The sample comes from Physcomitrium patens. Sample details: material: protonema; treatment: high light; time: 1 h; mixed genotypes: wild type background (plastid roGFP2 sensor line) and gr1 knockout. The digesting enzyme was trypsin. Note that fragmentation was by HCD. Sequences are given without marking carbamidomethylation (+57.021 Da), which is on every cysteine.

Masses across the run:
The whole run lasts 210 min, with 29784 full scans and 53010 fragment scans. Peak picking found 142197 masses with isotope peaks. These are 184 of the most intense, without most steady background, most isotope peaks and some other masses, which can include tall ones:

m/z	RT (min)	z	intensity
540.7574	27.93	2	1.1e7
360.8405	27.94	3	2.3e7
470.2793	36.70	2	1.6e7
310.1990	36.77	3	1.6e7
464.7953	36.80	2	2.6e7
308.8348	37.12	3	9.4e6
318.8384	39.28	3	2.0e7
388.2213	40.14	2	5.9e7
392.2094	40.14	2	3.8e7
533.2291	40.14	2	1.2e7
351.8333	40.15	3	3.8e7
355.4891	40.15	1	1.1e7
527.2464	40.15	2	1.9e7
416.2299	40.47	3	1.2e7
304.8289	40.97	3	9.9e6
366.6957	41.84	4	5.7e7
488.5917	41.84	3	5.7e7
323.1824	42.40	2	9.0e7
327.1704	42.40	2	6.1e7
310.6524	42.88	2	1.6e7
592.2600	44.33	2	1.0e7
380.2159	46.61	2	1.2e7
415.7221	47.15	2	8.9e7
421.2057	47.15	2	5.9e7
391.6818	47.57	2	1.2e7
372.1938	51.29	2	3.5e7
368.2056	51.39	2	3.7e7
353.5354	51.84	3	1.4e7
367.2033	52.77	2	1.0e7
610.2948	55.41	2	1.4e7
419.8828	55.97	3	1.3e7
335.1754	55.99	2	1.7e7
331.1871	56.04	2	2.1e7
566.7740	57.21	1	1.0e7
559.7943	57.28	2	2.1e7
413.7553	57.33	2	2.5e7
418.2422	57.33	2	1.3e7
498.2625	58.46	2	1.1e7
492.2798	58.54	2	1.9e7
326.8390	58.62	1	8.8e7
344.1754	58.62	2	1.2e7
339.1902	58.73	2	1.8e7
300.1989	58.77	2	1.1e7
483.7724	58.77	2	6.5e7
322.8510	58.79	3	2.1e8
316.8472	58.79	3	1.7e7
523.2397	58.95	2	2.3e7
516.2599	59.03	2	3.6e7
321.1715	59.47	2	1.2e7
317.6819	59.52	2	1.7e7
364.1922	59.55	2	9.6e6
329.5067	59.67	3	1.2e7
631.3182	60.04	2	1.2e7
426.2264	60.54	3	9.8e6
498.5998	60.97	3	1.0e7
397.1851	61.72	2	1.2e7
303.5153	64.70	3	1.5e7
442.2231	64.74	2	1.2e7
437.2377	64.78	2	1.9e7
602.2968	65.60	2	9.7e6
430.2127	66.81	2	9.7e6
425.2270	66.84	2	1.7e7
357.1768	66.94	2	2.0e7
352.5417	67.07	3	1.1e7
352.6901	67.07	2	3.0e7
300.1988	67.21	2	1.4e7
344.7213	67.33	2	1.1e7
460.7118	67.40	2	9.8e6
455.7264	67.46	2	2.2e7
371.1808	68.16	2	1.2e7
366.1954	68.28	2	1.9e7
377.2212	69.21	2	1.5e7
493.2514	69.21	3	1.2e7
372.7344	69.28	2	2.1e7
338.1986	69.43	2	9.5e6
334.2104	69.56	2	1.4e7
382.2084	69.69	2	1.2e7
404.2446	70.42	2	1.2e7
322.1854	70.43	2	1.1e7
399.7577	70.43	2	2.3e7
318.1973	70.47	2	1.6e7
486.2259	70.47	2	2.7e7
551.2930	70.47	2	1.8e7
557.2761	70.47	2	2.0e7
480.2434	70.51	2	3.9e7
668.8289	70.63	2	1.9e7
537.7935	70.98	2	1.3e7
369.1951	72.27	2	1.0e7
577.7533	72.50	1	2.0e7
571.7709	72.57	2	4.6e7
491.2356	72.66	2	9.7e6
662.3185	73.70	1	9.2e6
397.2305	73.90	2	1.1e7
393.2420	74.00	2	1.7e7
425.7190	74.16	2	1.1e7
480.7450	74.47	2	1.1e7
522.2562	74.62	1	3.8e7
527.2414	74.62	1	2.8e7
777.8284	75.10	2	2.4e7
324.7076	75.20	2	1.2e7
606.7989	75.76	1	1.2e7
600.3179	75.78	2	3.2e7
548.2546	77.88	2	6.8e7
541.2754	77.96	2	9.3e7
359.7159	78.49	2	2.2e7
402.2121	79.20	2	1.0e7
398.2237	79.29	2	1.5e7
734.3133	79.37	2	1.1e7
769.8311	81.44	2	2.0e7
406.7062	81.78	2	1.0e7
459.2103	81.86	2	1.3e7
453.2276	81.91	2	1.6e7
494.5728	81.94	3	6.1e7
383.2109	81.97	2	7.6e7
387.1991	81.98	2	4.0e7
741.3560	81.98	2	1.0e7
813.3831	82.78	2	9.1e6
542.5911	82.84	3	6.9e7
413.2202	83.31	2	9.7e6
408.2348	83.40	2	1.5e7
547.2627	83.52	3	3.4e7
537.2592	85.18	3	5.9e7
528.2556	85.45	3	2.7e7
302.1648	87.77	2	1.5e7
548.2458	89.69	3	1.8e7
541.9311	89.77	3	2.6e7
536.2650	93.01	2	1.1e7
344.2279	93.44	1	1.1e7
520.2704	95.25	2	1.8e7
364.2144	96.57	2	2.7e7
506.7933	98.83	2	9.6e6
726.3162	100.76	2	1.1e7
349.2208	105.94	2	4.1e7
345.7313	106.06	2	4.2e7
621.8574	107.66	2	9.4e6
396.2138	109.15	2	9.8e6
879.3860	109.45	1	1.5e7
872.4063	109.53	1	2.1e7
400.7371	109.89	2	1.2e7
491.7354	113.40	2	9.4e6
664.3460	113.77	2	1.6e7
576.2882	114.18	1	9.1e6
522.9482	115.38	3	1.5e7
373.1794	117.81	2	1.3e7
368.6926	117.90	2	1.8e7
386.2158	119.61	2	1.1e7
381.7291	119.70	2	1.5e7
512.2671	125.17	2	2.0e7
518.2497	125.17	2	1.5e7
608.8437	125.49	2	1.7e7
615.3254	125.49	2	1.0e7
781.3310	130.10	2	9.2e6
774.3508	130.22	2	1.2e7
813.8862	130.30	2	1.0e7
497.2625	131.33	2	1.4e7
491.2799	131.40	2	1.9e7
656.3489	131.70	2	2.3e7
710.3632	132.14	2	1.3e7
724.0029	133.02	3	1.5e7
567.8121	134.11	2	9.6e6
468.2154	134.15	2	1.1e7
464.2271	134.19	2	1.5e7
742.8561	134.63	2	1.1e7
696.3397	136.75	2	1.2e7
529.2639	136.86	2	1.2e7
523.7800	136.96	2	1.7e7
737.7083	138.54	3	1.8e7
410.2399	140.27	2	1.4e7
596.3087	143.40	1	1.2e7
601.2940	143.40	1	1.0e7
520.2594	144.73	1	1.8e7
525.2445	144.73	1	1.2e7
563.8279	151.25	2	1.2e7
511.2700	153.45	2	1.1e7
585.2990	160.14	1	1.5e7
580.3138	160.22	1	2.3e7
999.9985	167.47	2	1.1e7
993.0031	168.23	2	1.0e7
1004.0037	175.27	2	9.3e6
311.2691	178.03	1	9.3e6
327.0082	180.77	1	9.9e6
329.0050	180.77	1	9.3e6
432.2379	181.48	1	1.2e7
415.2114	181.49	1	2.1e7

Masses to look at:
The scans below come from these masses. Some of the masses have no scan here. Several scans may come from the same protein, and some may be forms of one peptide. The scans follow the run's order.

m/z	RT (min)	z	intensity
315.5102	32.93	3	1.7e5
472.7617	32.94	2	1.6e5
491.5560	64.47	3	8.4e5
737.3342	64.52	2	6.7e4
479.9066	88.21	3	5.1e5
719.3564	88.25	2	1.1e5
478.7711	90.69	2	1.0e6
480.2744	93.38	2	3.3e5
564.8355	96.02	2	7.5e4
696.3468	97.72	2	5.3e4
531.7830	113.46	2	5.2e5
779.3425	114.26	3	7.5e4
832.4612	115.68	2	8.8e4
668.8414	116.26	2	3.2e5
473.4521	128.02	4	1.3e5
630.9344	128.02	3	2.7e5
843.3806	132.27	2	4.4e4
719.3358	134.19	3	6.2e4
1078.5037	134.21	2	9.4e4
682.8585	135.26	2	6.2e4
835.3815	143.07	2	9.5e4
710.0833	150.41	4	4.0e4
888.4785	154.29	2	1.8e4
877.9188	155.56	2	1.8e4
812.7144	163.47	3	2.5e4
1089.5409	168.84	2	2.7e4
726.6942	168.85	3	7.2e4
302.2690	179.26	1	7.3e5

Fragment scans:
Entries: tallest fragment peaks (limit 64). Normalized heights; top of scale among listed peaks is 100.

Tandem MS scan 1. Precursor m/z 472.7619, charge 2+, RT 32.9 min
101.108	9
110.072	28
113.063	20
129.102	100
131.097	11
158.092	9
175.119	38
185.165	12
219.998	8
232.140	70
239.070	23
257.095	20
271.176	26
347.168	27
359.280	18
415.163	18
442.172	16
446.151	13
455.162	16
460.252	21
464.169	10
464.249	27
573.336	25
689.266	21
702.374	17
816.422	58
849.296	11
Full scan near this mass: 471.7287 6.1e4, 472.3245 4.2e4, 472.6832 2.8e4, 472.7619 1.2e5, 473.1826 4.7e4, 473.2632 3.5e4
Top candidate: KNEIIN[Deamidated]GR
Estimated probability: 0.99
From: Rieske domain-containing protein (LOC112283070, A0A2K1KEX8)
Assigned peaks:
ion	m/z
a(1)	101.108
y(1)-NH3	158.092
y(1)	175.119
y(2)	232.140
y(3)	347.168
y(4)	460.252
precursor-NH3 2+	464.249
y(5)	573.336
y(6)	702.374
y(7)	816.422

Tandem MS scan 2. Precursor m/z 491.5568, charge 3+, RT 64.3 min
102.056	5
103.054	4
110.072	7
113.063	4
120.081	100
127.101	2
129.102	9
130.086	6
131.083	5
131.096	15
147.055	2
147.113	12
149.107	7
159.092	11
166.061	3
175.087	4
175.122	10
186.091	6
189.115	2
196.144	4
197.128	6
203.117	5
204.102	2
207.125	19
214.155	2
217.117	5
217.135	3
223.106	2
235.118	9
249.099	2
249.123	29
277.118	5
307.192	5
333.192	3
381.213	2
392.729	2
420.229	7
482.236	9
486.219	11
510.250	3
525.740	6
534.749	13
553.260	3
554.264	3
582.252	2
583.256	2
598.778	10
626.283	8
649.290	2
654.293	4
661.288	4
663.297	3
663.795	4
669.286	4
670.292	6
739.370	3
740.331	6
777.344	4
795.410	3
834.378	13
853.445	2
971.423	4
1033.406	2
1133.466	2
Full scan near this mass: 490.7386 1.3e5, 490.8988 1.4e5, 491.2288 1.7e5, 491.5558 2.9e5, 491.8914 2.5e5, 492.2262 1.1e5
Top candidate: FEGAPHGGAGGDSWK
Estimated probability: 0.99
From: Jacalin-type lectin domain-containing protein (LOC112287139, A9TBR3)
Assigned peaks:
ion	m/z
E immonium	102.056
H immonium	110.072
F immonium	120.081
y(1)-H2O	129.102
y(1)-NH3	130.086
y(1)	147.113
W immonium	159.092
internal-PH-CO	207.125
internal-PH	235.118
a(2)	249.123
b(2)	277.118
y(2)	333.192
y(3)	420.229
y(10) 2+	486.219
y(11)-H2O 2+	525.740
y(11) 2+	534.749
y(13) 2+	598.778
y(6)	649.290
y(14)-H2O 2+	654.293
y(14) 2+	663.297
y(14) 2+ M+1	663.795
y(8)	777.344
y(9)	834.378
y(10)	971.423

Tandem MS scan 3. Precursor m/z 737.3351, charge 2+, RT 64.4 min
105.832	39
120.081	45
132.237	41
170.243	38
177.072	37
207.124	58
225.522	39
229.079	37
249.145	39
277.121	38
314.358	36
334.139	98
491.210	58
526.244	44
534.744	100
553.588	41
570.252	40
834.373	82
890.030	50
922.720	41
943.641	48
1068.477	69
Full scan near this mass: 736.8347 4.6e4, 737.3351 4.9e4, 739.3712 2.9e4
Top candidate: FEGAPHGGAGGDSWK selected as M+1
Estimated probability: 0.75
From: Jacalin-type lectin domain-containing protein (LOC112287139, A9TBR3), if the peptide is right
Assigned peaks:
ion	m/z
F immonium	120.081
b(2)	277.121
b(3)	334.139
y(11) 2+	534.744
y(9)	834.373
y(11)	1068.477

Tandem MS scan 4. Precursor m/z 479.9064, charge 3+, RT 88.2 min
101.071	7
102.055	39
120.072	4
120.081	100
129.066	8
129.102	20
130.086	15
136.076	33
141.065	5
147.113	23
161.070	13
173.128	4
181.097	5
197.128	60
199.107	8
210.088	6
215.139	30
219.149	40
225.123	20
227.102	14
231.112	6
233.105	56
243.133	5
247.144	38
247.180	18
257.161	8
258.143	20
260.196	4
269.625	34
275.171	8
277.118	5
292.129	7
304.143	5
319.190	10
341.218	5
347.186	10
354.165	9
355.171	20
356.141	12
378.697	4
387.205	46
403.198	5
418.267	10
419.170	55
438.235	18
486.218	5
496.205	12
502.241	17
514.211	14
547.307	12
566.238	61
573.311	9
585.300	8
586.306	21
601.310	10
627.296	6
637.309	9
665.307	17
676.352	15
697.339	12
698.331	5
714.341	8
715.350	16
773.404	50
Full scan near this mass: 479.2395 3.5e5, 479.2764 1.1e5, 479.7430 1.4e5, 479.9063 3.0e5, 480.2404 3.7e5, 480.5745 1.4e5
Top candidate: RM[Oxidation]DFVPEESAIK
Estimated probability: 0.99
From: 40S ribosomal protein S17 (LOC112285098, A0A7I4EE61)
Assigned peaks:
ion	m/z
E immonium	102.055
F immonium	120.081
y(1)-H2O	129.102
y(1)-NH3	130.086
y(1)	147.113
b(3) 2+	210.088
y(2)	260.196
b(2)	304.143
b(3)-CH4SO	355.171
y(7) 2+	387.205
y(4)	418.267
b(3)	419.170
b(4)-CH4SO	502.241
internal-PEESA	514.211
y(5)	547.307
b(4)	566.238
b(5)-CH4SO	601.310
internal-PEESAI	627.296
a(5)	637.309
b(5)	665.307
y(6)	676.352
y(7)	773.404

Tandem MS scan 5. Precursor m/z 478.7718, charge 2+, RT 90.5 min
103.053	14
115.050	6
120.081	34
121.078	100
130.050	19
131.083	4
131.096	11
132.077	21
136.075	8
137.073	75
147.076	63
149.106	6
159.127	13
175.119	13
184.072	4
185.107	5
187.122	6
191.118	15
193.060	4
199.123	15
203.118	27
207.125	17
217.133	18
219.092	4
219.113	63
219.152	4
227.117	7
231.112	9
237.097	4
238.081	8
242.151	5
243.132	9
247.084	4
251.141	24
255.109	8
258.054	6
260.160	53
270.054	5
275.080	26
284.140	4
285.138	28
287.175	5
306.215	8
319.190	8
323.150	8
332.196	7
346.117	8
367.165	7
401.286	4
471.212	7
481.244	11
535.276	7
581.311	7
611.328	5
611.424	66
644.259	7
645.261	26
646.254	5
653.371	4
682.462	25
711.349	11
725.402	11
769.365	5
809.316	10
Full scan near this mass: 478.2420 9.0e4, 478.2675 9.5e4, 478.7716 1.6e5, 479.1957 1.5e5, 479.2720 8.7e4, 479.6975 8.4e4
Top candidate: NCAPIILR
Estimated probability: 0.90
From: L-ascorbate peroxidase (LOC112273527, A0A7I4C0D3)
Assigned peaks:
ion	m/z
y(1)	175.119
a(2)	247.084
b(2)-NH3	258.054
b(2)	275.080
y(5) 2+	306.215
b(3)	346.117
y(3)	401.286
y(5)	611.424
y(6)	682.462

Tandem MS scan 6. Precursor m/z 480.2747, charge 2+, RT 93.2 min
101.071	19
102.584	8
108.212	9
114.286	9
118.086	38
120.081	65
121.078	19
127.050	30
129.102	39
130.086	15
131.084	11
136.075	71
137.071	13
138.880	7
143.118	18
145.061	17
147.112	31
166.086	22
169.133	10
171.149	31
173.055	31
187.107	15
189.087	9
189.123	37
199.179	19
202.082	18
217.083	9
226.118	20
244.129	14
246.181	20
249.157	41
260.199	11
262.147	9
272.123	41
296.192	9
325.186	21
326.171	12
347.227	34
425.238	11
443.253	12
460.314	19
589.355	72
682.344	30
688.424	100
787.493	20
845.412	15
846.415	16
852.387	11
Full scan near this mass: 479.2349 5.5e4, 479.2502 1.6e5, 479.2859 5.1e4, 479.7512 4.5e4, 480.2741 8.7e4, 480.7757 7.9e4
Top candidate: GDVVEITVK
Estimated probability: 0.99
From: Jacalin-type lectin domain-containing protein (LOC112287139, A9TBR3)
Assigned peaks:
ion	m/z
y(1)-H2O	129.102
y(1)-NH3	130.086
a(2)	145.061
y(1)	147.112
b(2)	173.055
a(3)	244.129
y(2)	246.181
b(3)	272.123
y(3)	347.227
y(8)-NH3 2+	443.253
y(4)	460.314
y(5)	589.355
y(6)	688.424
y(7)	787.493

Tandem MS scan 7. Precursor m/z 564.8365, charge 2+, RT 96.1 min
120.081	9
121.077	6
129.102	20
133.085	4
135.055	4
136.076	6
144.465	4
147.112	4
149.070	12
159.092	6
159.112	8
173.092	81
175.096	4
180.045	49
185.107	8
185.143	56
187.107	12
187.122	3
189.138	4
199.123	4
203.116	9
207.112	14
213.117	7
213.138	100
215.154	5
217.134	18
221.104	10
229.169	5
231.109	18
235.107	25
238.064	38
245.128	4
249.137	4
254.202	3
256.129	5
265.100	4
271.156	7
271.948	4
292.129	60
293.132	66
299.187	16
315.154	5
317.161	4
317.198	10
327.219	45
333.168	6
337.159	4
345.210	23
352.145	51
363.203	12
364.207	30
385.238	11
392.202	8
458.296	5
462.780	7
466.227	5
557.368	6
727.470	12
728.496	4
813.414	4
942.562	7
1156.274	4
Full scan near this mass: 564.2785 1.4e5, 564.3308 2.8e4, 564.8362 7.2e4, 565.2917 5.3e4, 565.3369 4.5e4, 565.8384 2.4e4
Top candidate: VSSGAGIVIPTK
Estimated probability: 0.80
From: Bacterial surface antigen (D15) domain-containing protein (LOC112276051, A0A2K1IJ70), if the peptide is right
Assigned peaks:
ion	m/z
y(1)-H2O	129.102
y(1)	147.112
a(2)	159.112
b(2)	187.107
b(3)-H2O	256.129
y(6)-NH3 2+	327.219
y(3)	345.210
y(4)	458.296
y(10)-H2O 2+	462.780
y(5)	557.368
y(7)	727.470
y(10)	942.562

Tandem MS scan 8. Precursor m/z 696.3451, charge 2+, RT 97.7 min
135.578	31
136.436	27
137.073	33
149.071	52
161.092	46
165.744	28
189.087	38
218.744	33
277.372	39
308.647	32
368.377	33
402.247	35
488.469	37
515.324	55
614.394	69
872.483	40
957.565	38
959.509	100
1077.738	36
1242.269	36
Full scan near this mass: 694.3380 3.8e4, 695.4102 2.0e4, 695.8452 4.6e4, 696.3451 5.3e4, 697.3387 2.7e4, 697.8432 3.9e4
Top candidate: TSDQSEEVINLR selected as M+1
Estimated probability: 0.99
From: GB1/RHD3-type G domain-containing protein (LOC112278363, A0A7I4D3V2)
Assigned peaks:
ion	m/z
a(2)	161.092
b(2)	189.087
y(3)	402.247
y(4)	515.324
y(5)	614.394
y(7)	872.483
y(8)	959.509

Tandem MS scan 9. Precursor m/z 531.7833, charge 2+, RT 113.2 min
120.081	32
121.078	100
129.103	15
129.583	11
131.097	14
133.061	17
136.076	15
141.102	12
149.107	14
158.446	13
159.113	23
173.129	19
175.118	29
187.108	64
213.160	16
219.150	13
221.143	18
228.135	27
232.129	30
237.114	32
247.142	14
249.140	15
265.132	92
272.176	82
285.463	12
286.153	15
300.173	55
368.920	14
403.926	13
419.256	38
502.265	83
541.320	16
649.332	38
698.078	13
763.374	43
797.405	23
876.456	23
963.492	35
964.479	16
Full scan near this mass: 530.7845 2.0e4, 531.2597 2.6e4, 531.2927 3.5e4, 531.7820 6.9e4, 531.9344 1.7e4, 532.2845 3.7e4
Top candidate: VSLNFPTER
Estimated probability: 0.99
From: Jacalin-type lectin domain-containing protein (LOC112287139, A9TBR3)
Assigned peaks:
ion	m/z
F immonium	120.081
a(2)	159.113
y(1)	175.118
b(2)	187.108
y(2)-H2O	286.153
y(4)	502.265
y(5)	649.332
y(6)	763.374
y(7)	876.456
y(8)	963.492

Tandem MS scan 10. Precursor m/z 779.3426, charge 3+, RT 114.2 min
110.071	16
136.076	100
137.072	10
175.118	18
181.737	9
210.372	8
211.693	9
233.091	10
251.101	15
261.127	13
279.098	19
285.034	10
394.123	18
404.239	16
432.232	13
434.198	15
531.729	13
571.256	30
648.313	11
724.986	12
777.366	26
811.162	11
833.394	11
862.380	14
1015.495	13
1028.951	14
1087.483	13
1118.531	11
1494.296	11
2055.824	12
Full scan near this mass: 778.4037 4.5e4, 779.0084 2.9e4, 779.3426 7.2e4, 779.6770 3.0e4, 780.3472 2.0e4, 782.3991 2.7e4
Top candidate: YDDECVHLLQAEYQHSGDR selected as M+1
Estimated probability: 0.90
From: Jacalin-type lectin domain-containing protein (LOC112287139, A9TBR3)
Assigned peaks:
ion	m/z
H immonium	110.071
Y immonium	136.076
y(1)	175.118
a(2)	251.101
b(2)	279.098
b(3)	394.123
y(4)	434.198
y(9) 2+	531.729
y(5)	571.256
y(13) 2+	777.366
y(7)	862.380
y(17) 2+	1028.951

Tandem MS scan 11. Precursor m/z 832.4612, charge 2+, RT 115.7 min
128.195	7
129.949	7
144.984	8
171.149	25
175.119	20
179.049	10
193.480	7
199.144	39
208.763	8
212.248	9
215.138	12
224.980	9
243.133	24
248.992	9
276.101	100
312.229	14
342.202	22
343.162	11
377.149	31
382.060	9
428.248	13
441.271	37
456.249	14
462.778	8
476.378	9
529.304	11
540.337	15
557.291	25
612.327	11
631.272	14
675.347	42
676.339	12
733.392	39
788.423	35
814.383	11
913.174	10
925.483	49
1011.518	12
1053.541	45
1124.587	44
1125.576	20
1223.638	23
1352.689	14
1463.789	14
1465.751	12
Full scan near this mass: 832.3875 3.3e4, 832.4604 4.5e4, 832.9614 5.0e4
Top candidate: VVLEVAQHLGENTVR
Estimated probability: 0.99
From: ATP synthase subunit beta (LOC112283663, A0A2K1KEA8)
Assigned peaks:
ion	m/z
a(2)	171.149
y(1)	175.119
b(2)	199.144
internal-LE-CO	215.138
internal-LE	243.133
b(3)	312.229
internal-VLE	342.202
b(4)	441.271
b(5)	540.337
y(11) 2+	612.327
y(6)	675.347
y(13) 2+	733.392
y(7)	788.423
y(8)	925.483
y(9)	1053.541
y(10)	1124.587
y(11)	1223.638
y(12)	1352.689

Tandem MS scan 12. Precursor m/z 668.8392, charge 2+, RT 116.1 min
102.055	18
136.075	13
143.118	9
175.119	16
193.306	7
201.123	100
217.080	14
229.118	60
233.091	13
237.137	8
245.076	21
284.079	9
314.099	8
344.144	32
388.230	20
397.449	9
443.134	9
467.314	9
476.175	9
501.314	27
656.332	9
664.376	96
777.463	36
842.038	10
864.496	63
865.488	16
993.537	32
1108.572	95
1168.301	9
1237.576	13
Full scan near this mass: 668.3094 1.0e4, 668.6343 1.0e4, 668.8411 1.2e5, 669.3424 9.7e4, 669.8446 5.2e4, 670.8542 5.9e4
Top candidate: VEDESIYINVR
Estimated probability: 0.99
From: Rieske domain-containing protein (LOC112283070, A0A2K1KEX8)
Assigned peaks:
ion	m/z
E immonium	102.055
Y immonium	136.075
y(1)	175.119
a(2)	201.123
internal-ES	217.080
b(2)	229.118
internal-ED	245.076
b(3)	344.144
y(3)	388.230
y(4)	501.314
y(5)	664.376
y(6)	777.463
y(7)	864.496
y(8)	993.537
y(9)	1108.572

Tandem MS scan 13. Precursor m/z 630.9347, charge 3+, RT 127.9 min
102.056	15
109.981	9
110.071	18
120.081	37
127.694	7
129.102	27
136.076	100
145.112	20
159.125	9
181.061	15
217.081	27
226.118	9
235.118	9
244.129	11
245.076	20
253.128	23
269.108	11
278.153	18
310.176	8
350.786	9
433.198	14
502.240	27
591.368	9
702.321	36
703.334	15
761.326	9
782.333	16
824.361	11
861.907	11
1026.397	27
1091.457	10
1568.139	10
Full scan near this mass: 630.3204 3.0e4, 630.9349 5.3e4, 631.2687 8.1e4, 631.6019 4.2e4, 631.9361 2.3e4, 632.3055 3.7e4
Top candidate: DEDKFFEDYAESHMK
Estimated probability: 0.90
From: L-ascorbate peroxidase (LOC112273527, A0A7I4C0D3)
Assigned peaks:
ion	m/z
E immonium	102.056
H immonium	110.071
F immonium	120.081
y(1)-H2O	129.102
Y immonium	136.076
a(2)	217.081
internal-DK	244.129
b(2)	245.076
internal-HM	269.108
y(2)	278.153
y(7) 2+	433.198
y(4)	502.240
y(6)	702.321
b(6)	782.333
b(8)	1026.397

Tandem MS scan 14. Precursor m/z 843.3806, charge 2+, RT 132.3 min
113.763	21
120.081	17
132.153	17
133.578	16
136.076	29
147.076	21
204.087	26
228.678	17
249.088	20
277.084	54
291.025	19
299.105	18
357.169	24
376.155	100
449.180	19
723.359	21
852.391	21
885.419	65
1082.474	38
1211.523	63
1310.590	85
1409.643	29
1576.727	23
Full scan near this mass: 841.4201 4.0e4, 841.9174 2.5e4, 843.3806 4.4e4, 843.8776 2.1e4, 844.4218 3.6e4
Top candidate: M[Oxidation]EVVETEEGFGWTR
Estimated probability: 0.90
From: Rieske domain-containing protein (LOC112283070, A0A2K1KEX8)
Assigned peaks:
ion	m/z
F immonium	120.081
a(2)	249.088
b(2)	277.084
b(3)	376.155
y(6)	723.359
y(7)	852.391
y(9)	1082.474
y(10)	1211.523
y(11)	1310.590
y(12)	1409.643

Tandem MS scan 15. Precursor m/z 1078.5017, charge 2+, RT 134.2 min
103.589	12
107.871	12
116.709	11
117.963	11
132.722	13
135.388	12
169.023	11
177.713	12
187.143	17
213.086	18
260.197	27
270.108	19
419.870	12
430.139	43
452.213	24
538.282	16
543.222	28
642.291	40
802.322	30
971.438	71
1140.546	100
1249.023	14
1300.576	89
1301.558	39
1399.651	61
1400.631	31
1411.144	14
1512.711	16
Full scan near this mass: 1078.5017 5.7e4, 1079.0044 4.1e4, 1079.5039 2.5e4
Top candidate: LTPDGCIVCPSTESTYDLK
Estimated probability: 0.90
From: Rieske domain-containing protein (LOC112283070, A0A2K1KEX8)
Assigned peaks:
ion	m/z
a(2)	187.143
internal-PD	213.086
y(2)	260.197
internal-PDG	270.108
internal-PDGC	430.139
y(4)	538.282
internal-PDGCI	543.222
internal-PDGCIV	642.291
y(17) 2+	971.438
y(10)	1140.546
y(11)	1300.576
y(12)	1399.651
y(13)	1512.711

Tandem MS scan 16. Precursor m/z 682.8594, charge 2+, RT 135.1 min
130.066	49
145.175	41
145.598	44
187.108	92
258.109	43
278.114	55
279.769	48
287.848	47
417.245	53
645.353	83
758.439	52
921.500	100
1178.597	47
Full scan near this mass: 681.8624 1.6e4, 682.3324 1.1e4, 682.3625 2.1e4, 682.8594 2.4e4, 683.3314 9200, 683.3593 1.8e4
Top candidate: VSEQYLLDIER
Estimated probability: 0.99
From: L-ascorbate peroxidase (LOC112273527, A0A7I4C0D3)
Assigned peaks:
ion	m/z
b(2)	187.108
internal-EQ	258.109
y(3)	417.245
y(5)	645.353
y(6)	758.439
y(7)	921.500
y(9)	1178.597

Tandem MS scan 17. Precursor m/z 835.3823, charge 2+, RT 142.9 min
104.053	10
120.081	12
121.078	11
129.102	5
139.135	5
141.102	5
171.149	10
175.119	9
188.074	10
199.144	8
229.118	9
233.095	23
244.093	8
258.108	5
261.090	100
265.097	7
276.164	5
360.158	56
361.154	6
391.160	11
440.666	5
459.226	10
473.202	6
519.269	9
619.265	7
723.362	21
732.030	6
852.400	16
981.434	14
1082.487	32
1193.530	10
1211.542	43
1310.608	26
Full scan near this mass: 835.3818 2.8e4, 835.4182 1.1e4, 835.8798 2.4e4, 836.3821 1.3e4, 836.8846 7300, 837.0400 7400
Compared with scan 14, the neutral mass is about 16.00 Da lighter. The peaks in common include that scan's y(6), y(7), y(9), y(10) and y(11). Shifted by that mass: that scan's b(2) to 261.090, b(3) to 360.158.
Top candidate: MEVVETEEGFGWTR
Estimated probability: 0.99
From: Rieske domain-containing protein (LOC112283070, A0A2K1KEX8)
Assigned peaks:
ion	m/z
M immonium	104.053
F immonium	120.081
internal-VV-CO	171.149
y(1)	175.119
internal-VV	199.144
internal-EV	229.118
a(2)	233.095
b(2)	261.090
y(2)	276.164
b(3)	360.158
internal-EGFG	391.160
b(4)	459.226
y(4)	519.269
y(6)	723.362
y(7)	852.400
y(8)	981.434
y(9)	1082.487
y(10)-H2O	1193.530
y(10)	1211.542
y(11)	1310.608

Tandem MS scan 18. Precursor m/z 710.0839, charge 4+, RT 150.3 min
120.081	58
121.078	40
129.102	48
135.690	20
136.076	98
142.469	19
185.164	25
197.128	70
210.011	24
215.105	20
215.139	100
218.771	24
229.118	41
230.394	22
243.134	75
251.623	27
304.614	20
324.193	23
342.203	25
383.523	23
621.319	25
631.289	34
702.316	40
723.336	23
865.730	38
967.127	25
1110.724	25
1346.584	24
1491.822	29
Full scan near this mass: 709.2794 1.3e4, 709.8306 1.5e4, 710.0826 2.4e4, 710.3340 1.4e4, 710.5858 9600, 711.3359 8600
Top candidate: ELVELYAKDEDKFFEDYAESHMK selected as M+1
Estimated probability: 0.60
From: L-ascorbate peroxidase (LOC112273527, A0A7I4C0D3), if the peptide is right
Assigned peaks:
ion	m/z
F immonium	120.081
y(1)-H2O	129.102
Y immonium	136.076
a(2)	215.139
internal-VE	229.118
b(2)	243.134
y(4) 2+	251.623
b(3)-H2O	324.193
b(3)	342.203
y(5)	631.289
y(6)	702.316

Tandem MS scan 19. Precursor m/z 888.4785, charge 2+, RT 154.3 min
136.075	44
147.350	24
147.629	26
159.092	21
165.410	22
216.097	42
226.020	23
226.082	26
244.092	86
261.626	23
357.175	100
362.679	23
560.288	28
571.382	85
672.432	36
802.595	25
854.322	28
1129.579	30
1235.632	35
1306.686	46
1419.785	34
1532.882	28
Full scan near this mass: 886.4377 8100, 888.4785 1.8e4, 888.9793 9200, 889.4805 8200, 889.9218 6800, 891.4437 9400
Top candidate: NEILAESEFATPTIIK
Estimated probability: 0.90
From: NADH-ubiquinone oxidoreductase chain 5 (nad5, Q1XGB7)
Assigned peaks:
ion	m/z
a(2)	216.097
b(2)-H2O	226.082
b(2)	244.092
b(3)	357.175
y(5)	571.382
y(6)	672.432
y(11)	1235.632
y(12)	1306.686
y(13)	1419.785
y(14)	1532.882

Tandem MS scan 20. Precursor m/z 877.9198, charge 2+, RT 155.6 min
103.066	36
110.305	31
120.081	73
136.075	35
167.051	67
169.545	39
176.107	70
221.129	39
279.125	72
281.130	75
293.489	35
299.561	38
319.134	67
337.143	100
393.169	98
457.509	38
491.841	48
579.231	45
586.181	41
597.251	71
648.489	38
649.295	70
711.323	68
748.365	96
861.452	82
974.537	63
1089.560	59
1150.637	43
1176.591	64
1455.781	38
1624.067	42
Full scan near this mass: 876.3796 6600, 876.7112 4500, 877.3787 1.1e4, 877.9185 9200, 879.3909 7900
Top candidate: FTGGDTSDLLVDEMVR
Estimated probability: 0.90
From: PPIase cyclophilin-type domain-containing protein (LOC112293731, A0A2K1J9Z3)
Assigned peaks:
ion	m/z
F immonium	120.081
a(2)	221.129
b(6)	579.231
y(5)	649.295
y(6)	748.365
y(7)	861.452
y(8)	974.537
y(9)	1089.560
y(10)	1176.591

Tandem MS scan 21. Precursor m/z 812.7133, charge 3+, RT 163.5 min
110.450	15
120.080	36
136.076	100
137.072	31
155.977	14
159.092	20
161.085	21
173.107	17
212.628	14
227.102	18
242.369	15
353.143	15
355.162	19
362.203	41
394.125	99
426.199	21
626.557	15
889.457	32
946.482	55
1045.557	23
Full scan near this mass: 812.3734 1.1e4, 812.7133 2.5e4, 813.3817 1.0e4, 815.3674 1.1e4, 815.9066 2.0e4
Top candidate: YDDLPEQAFYM[Oxidation]VGGIEEVSQK selected as M+2
Estimated probability: 0.90
From: ATP synthase subunit beta (LOC112283663, A0A2K1KEA8)
Assigned peaks:
ion	m/z
F immonium	120.080
Y immonium	136.076
internal-PE	227.102
internal-PEQ	355.162
y(3)	362.203
b(3)	394.125
internal-PEQA	426.199
y(8)	889.457
y(9)	946.482
y(10)	1045.557

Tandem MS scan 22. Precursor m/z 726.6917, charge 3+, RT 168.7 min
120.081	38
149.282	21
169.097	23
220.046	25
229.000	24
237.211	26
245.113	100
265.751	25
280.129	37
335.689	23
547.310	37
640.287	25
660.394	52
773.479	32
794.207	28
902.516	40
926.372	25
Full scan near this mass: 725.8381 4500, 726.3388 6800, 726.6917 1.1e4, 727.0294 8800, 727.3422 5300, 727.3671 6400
Top candidate: EAPAFVDQGTEMEILETGIK
Estimated probability: 0.60
From: ATP synthase subunit beta (LOC112283663, A0A2K1KEA8), if the peptide is right
Assigned peaks:
ion	m/z
F immonium	120.081
internal-AP	169.097
b(3)-H2O	280.129
y(5)	547.310
y(6)	660.394
y(7)	773.479
y(8)	902.516

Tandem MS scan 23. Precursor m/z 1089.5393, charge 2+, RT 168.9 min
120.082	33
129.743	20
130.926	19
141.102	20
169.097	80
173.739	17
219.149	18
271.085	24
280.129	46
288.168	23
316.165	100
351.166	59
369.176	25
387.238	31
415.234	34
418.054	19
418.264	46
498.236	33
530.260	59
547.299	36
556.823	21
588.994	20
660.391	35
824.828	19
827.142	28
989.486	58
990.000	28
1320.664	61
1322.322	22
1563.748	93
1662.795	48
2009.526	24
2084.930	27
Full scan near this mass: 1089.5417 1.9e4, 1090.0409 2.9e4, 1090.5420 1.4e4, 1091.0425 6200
Top candidate: EAPAFVDQGTEMEILETGIK
Estimated probability: 0.90
From: ATP synthase subunit beta (LOC112283663, A0A2K1KEA8)
Assigned peaks:
ion	m/z
F immonium	120.082
internal-AP-CO	141.102
internal-AP	169.097
b(3)-H2O	280.129
internal-PAF	316.165
b(4)-H2O	351.166
b(4)	369.176
internal-PAFV	415.234
y(4)	418.264
b(5)-H2O	498.236
internal-PAFVD	530.260
y(5)	547.299
y(6)	660.391
y(18) 2+	989.486
y(12)	1320.664
y(14)	1563.748
y(15)	1662.795

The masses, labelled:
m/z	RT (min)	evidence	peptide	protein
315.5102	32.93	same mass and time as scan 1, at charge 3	KNEIIN[Deamidated]GR	Rieske domain-containing protein (A0A2K1KEX8)
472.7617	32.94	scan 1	KNEIIN[Deamidated]GR	Rieske domain-containing protein (A0A2K1KEX8)
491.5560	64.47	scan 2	FEGAPHGGAGGDSWK	Jacalin-type lectin domain-containing protein (A9TBR3)
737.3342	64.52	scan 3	FEGAPHGGAGGDSWK selected as M+1 (uncertain)	Jacalin-type lectin domain-containing protein (A9TBR3), if the peptide is right
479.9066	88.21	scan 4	RM[Oxidation]DFVPEESAIK	40S ribosomal protein S17 (A0A7I4EE61)
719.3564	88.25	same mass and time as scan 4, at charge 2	RM[Oxidation]DFVPEESAIK	40S ribosomal protein S17 (A0A7I4EE61)
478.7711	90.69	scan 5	NCAPIILR	L-ascorbate peroxidase (A0A7I4C0D3)
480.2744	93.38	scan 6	GDVVEITVK	Jacalin-type lectin domain-containing protein (A9TBR3)
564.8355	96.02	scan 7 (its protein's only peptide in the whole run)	VSSGAGIVIPTK (uncertain)	Bacterial surface antigen (D15) domain-containing protein (A0A2K1IJ70), if the peptide is right (rests on one peptide)
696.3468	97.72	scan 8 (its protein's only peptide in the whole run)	TSDQSEEVINLR selected as M+1	GB1/RHD3-type G domain-containing protein (A0A7I4D3V2) (rests on one peptide)
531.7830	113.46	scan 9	VSLNFPTER	Jacalin-type lectin domain-containing protein (A9TBR3)
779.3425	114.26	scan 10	YDDECVHLLQAEYQHSGDR selected as M+1	Jacalin-type lectin domain-containing protein (A9TBR3)
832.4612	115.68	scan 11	VVLEVAQHLGENTVR	ATP synthase subunit beta (A0A2K1KEA8)
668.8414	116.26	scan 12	VEDESIYINVR	Rieske domain-containing protein (A0A2K1KEX8)
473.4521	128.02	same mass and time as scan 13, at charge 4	DEDKFFEDYAESHMK	L-ascorbate peroxidase (A0A7I4C0D3)
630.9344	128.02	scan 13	DEDKFFEDYAESHMK	L-ascorbate peroxidase (A0A7I4C0D3)
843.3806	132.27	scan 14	M[Oxidation]EVVETEEGFGWTR	Rieske domain-containing protein (A0A2K1KEX8)
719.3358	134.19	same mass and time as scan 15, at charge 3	LTPDGCIVCPSTESTYDLK	Rieske domain-containing protein (A0A2K1KEX8)
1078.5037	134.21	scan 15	LTPDGCIVCPSTESTYDLK	Rieske domain-containing protein (A0A2K1KEX8)
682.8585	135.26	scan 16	VSEQYLLDIER	L-ascorbate peroxidase (A0A7I4C0D3)
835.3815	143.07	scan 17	MEVVETEEGFGWTR	Rieske domain-containing protein (A0A2K1KEX8)
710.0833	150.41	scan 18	ELVELYAKDEDKFFEDYAESHMK selected as M+1 (uncertain)	L-ascorbate peroxidase (A0A7I4C0D3), if the peptide is right
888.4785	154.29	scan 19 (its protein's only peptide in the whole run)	NEILAESEFATPTIIK	nad5 (rests on one peptide)
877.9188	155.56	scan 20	FTGGDTSDLLVDEMVR	PPIase cyclophilin-type domain-containing protein (A0A2K1J9Z3)
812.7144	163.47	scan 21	YDDLPEQAFYM[Oxidation]VGGIEEVSQK selected as M+2	ATP synthase subunit beta (A0A2K1KEA8)
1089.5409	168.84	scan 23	EAPAFVDQGTEMEILETGIK	ATP synthase subunit beta (A0A2K1KEA8)
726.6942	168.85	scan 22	EAPAFVDQGTEMEILETGIK (uncertain)	ATP synthase subunit beta (A0A2K1KEA8), if the peptide is right
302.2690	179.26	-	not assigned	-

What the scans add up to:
- Scans 1, 12, 14, 15 and 17: 4 peptides of Rieske domain-containing protein (LOC112283070, A0A2K1KEX8). These scans cover residues 143-161, 192-202 and 233-254 of its 296 residues.
- Scans 2, 6, 9 and 10: 4 peptides of Jacalin-type lectin domain-containing protein (LOC112287139, A9TBR3). These scans cover residues 175-202, 219-227 and 357-371 of its 469 residues. Scan 3 may belong here too.
- Scans 5, 13 and 16: 3 peptides of L-ascorbate peroxidase (LOC112273527, A0A7I4C0D3). These scans cover residues 11-21, 34-41 and 230-244 of its 253 residues. Scan 18 may belong here too.
- Scans 11, 21 and 23: 3 peptides of ATP synthase subunit beta (LOC112283663, A0A2K1KEA8). These scans cover residues 118-132, 192-211 and 524-544 of its 553 residues. Scan 22 may belong here too.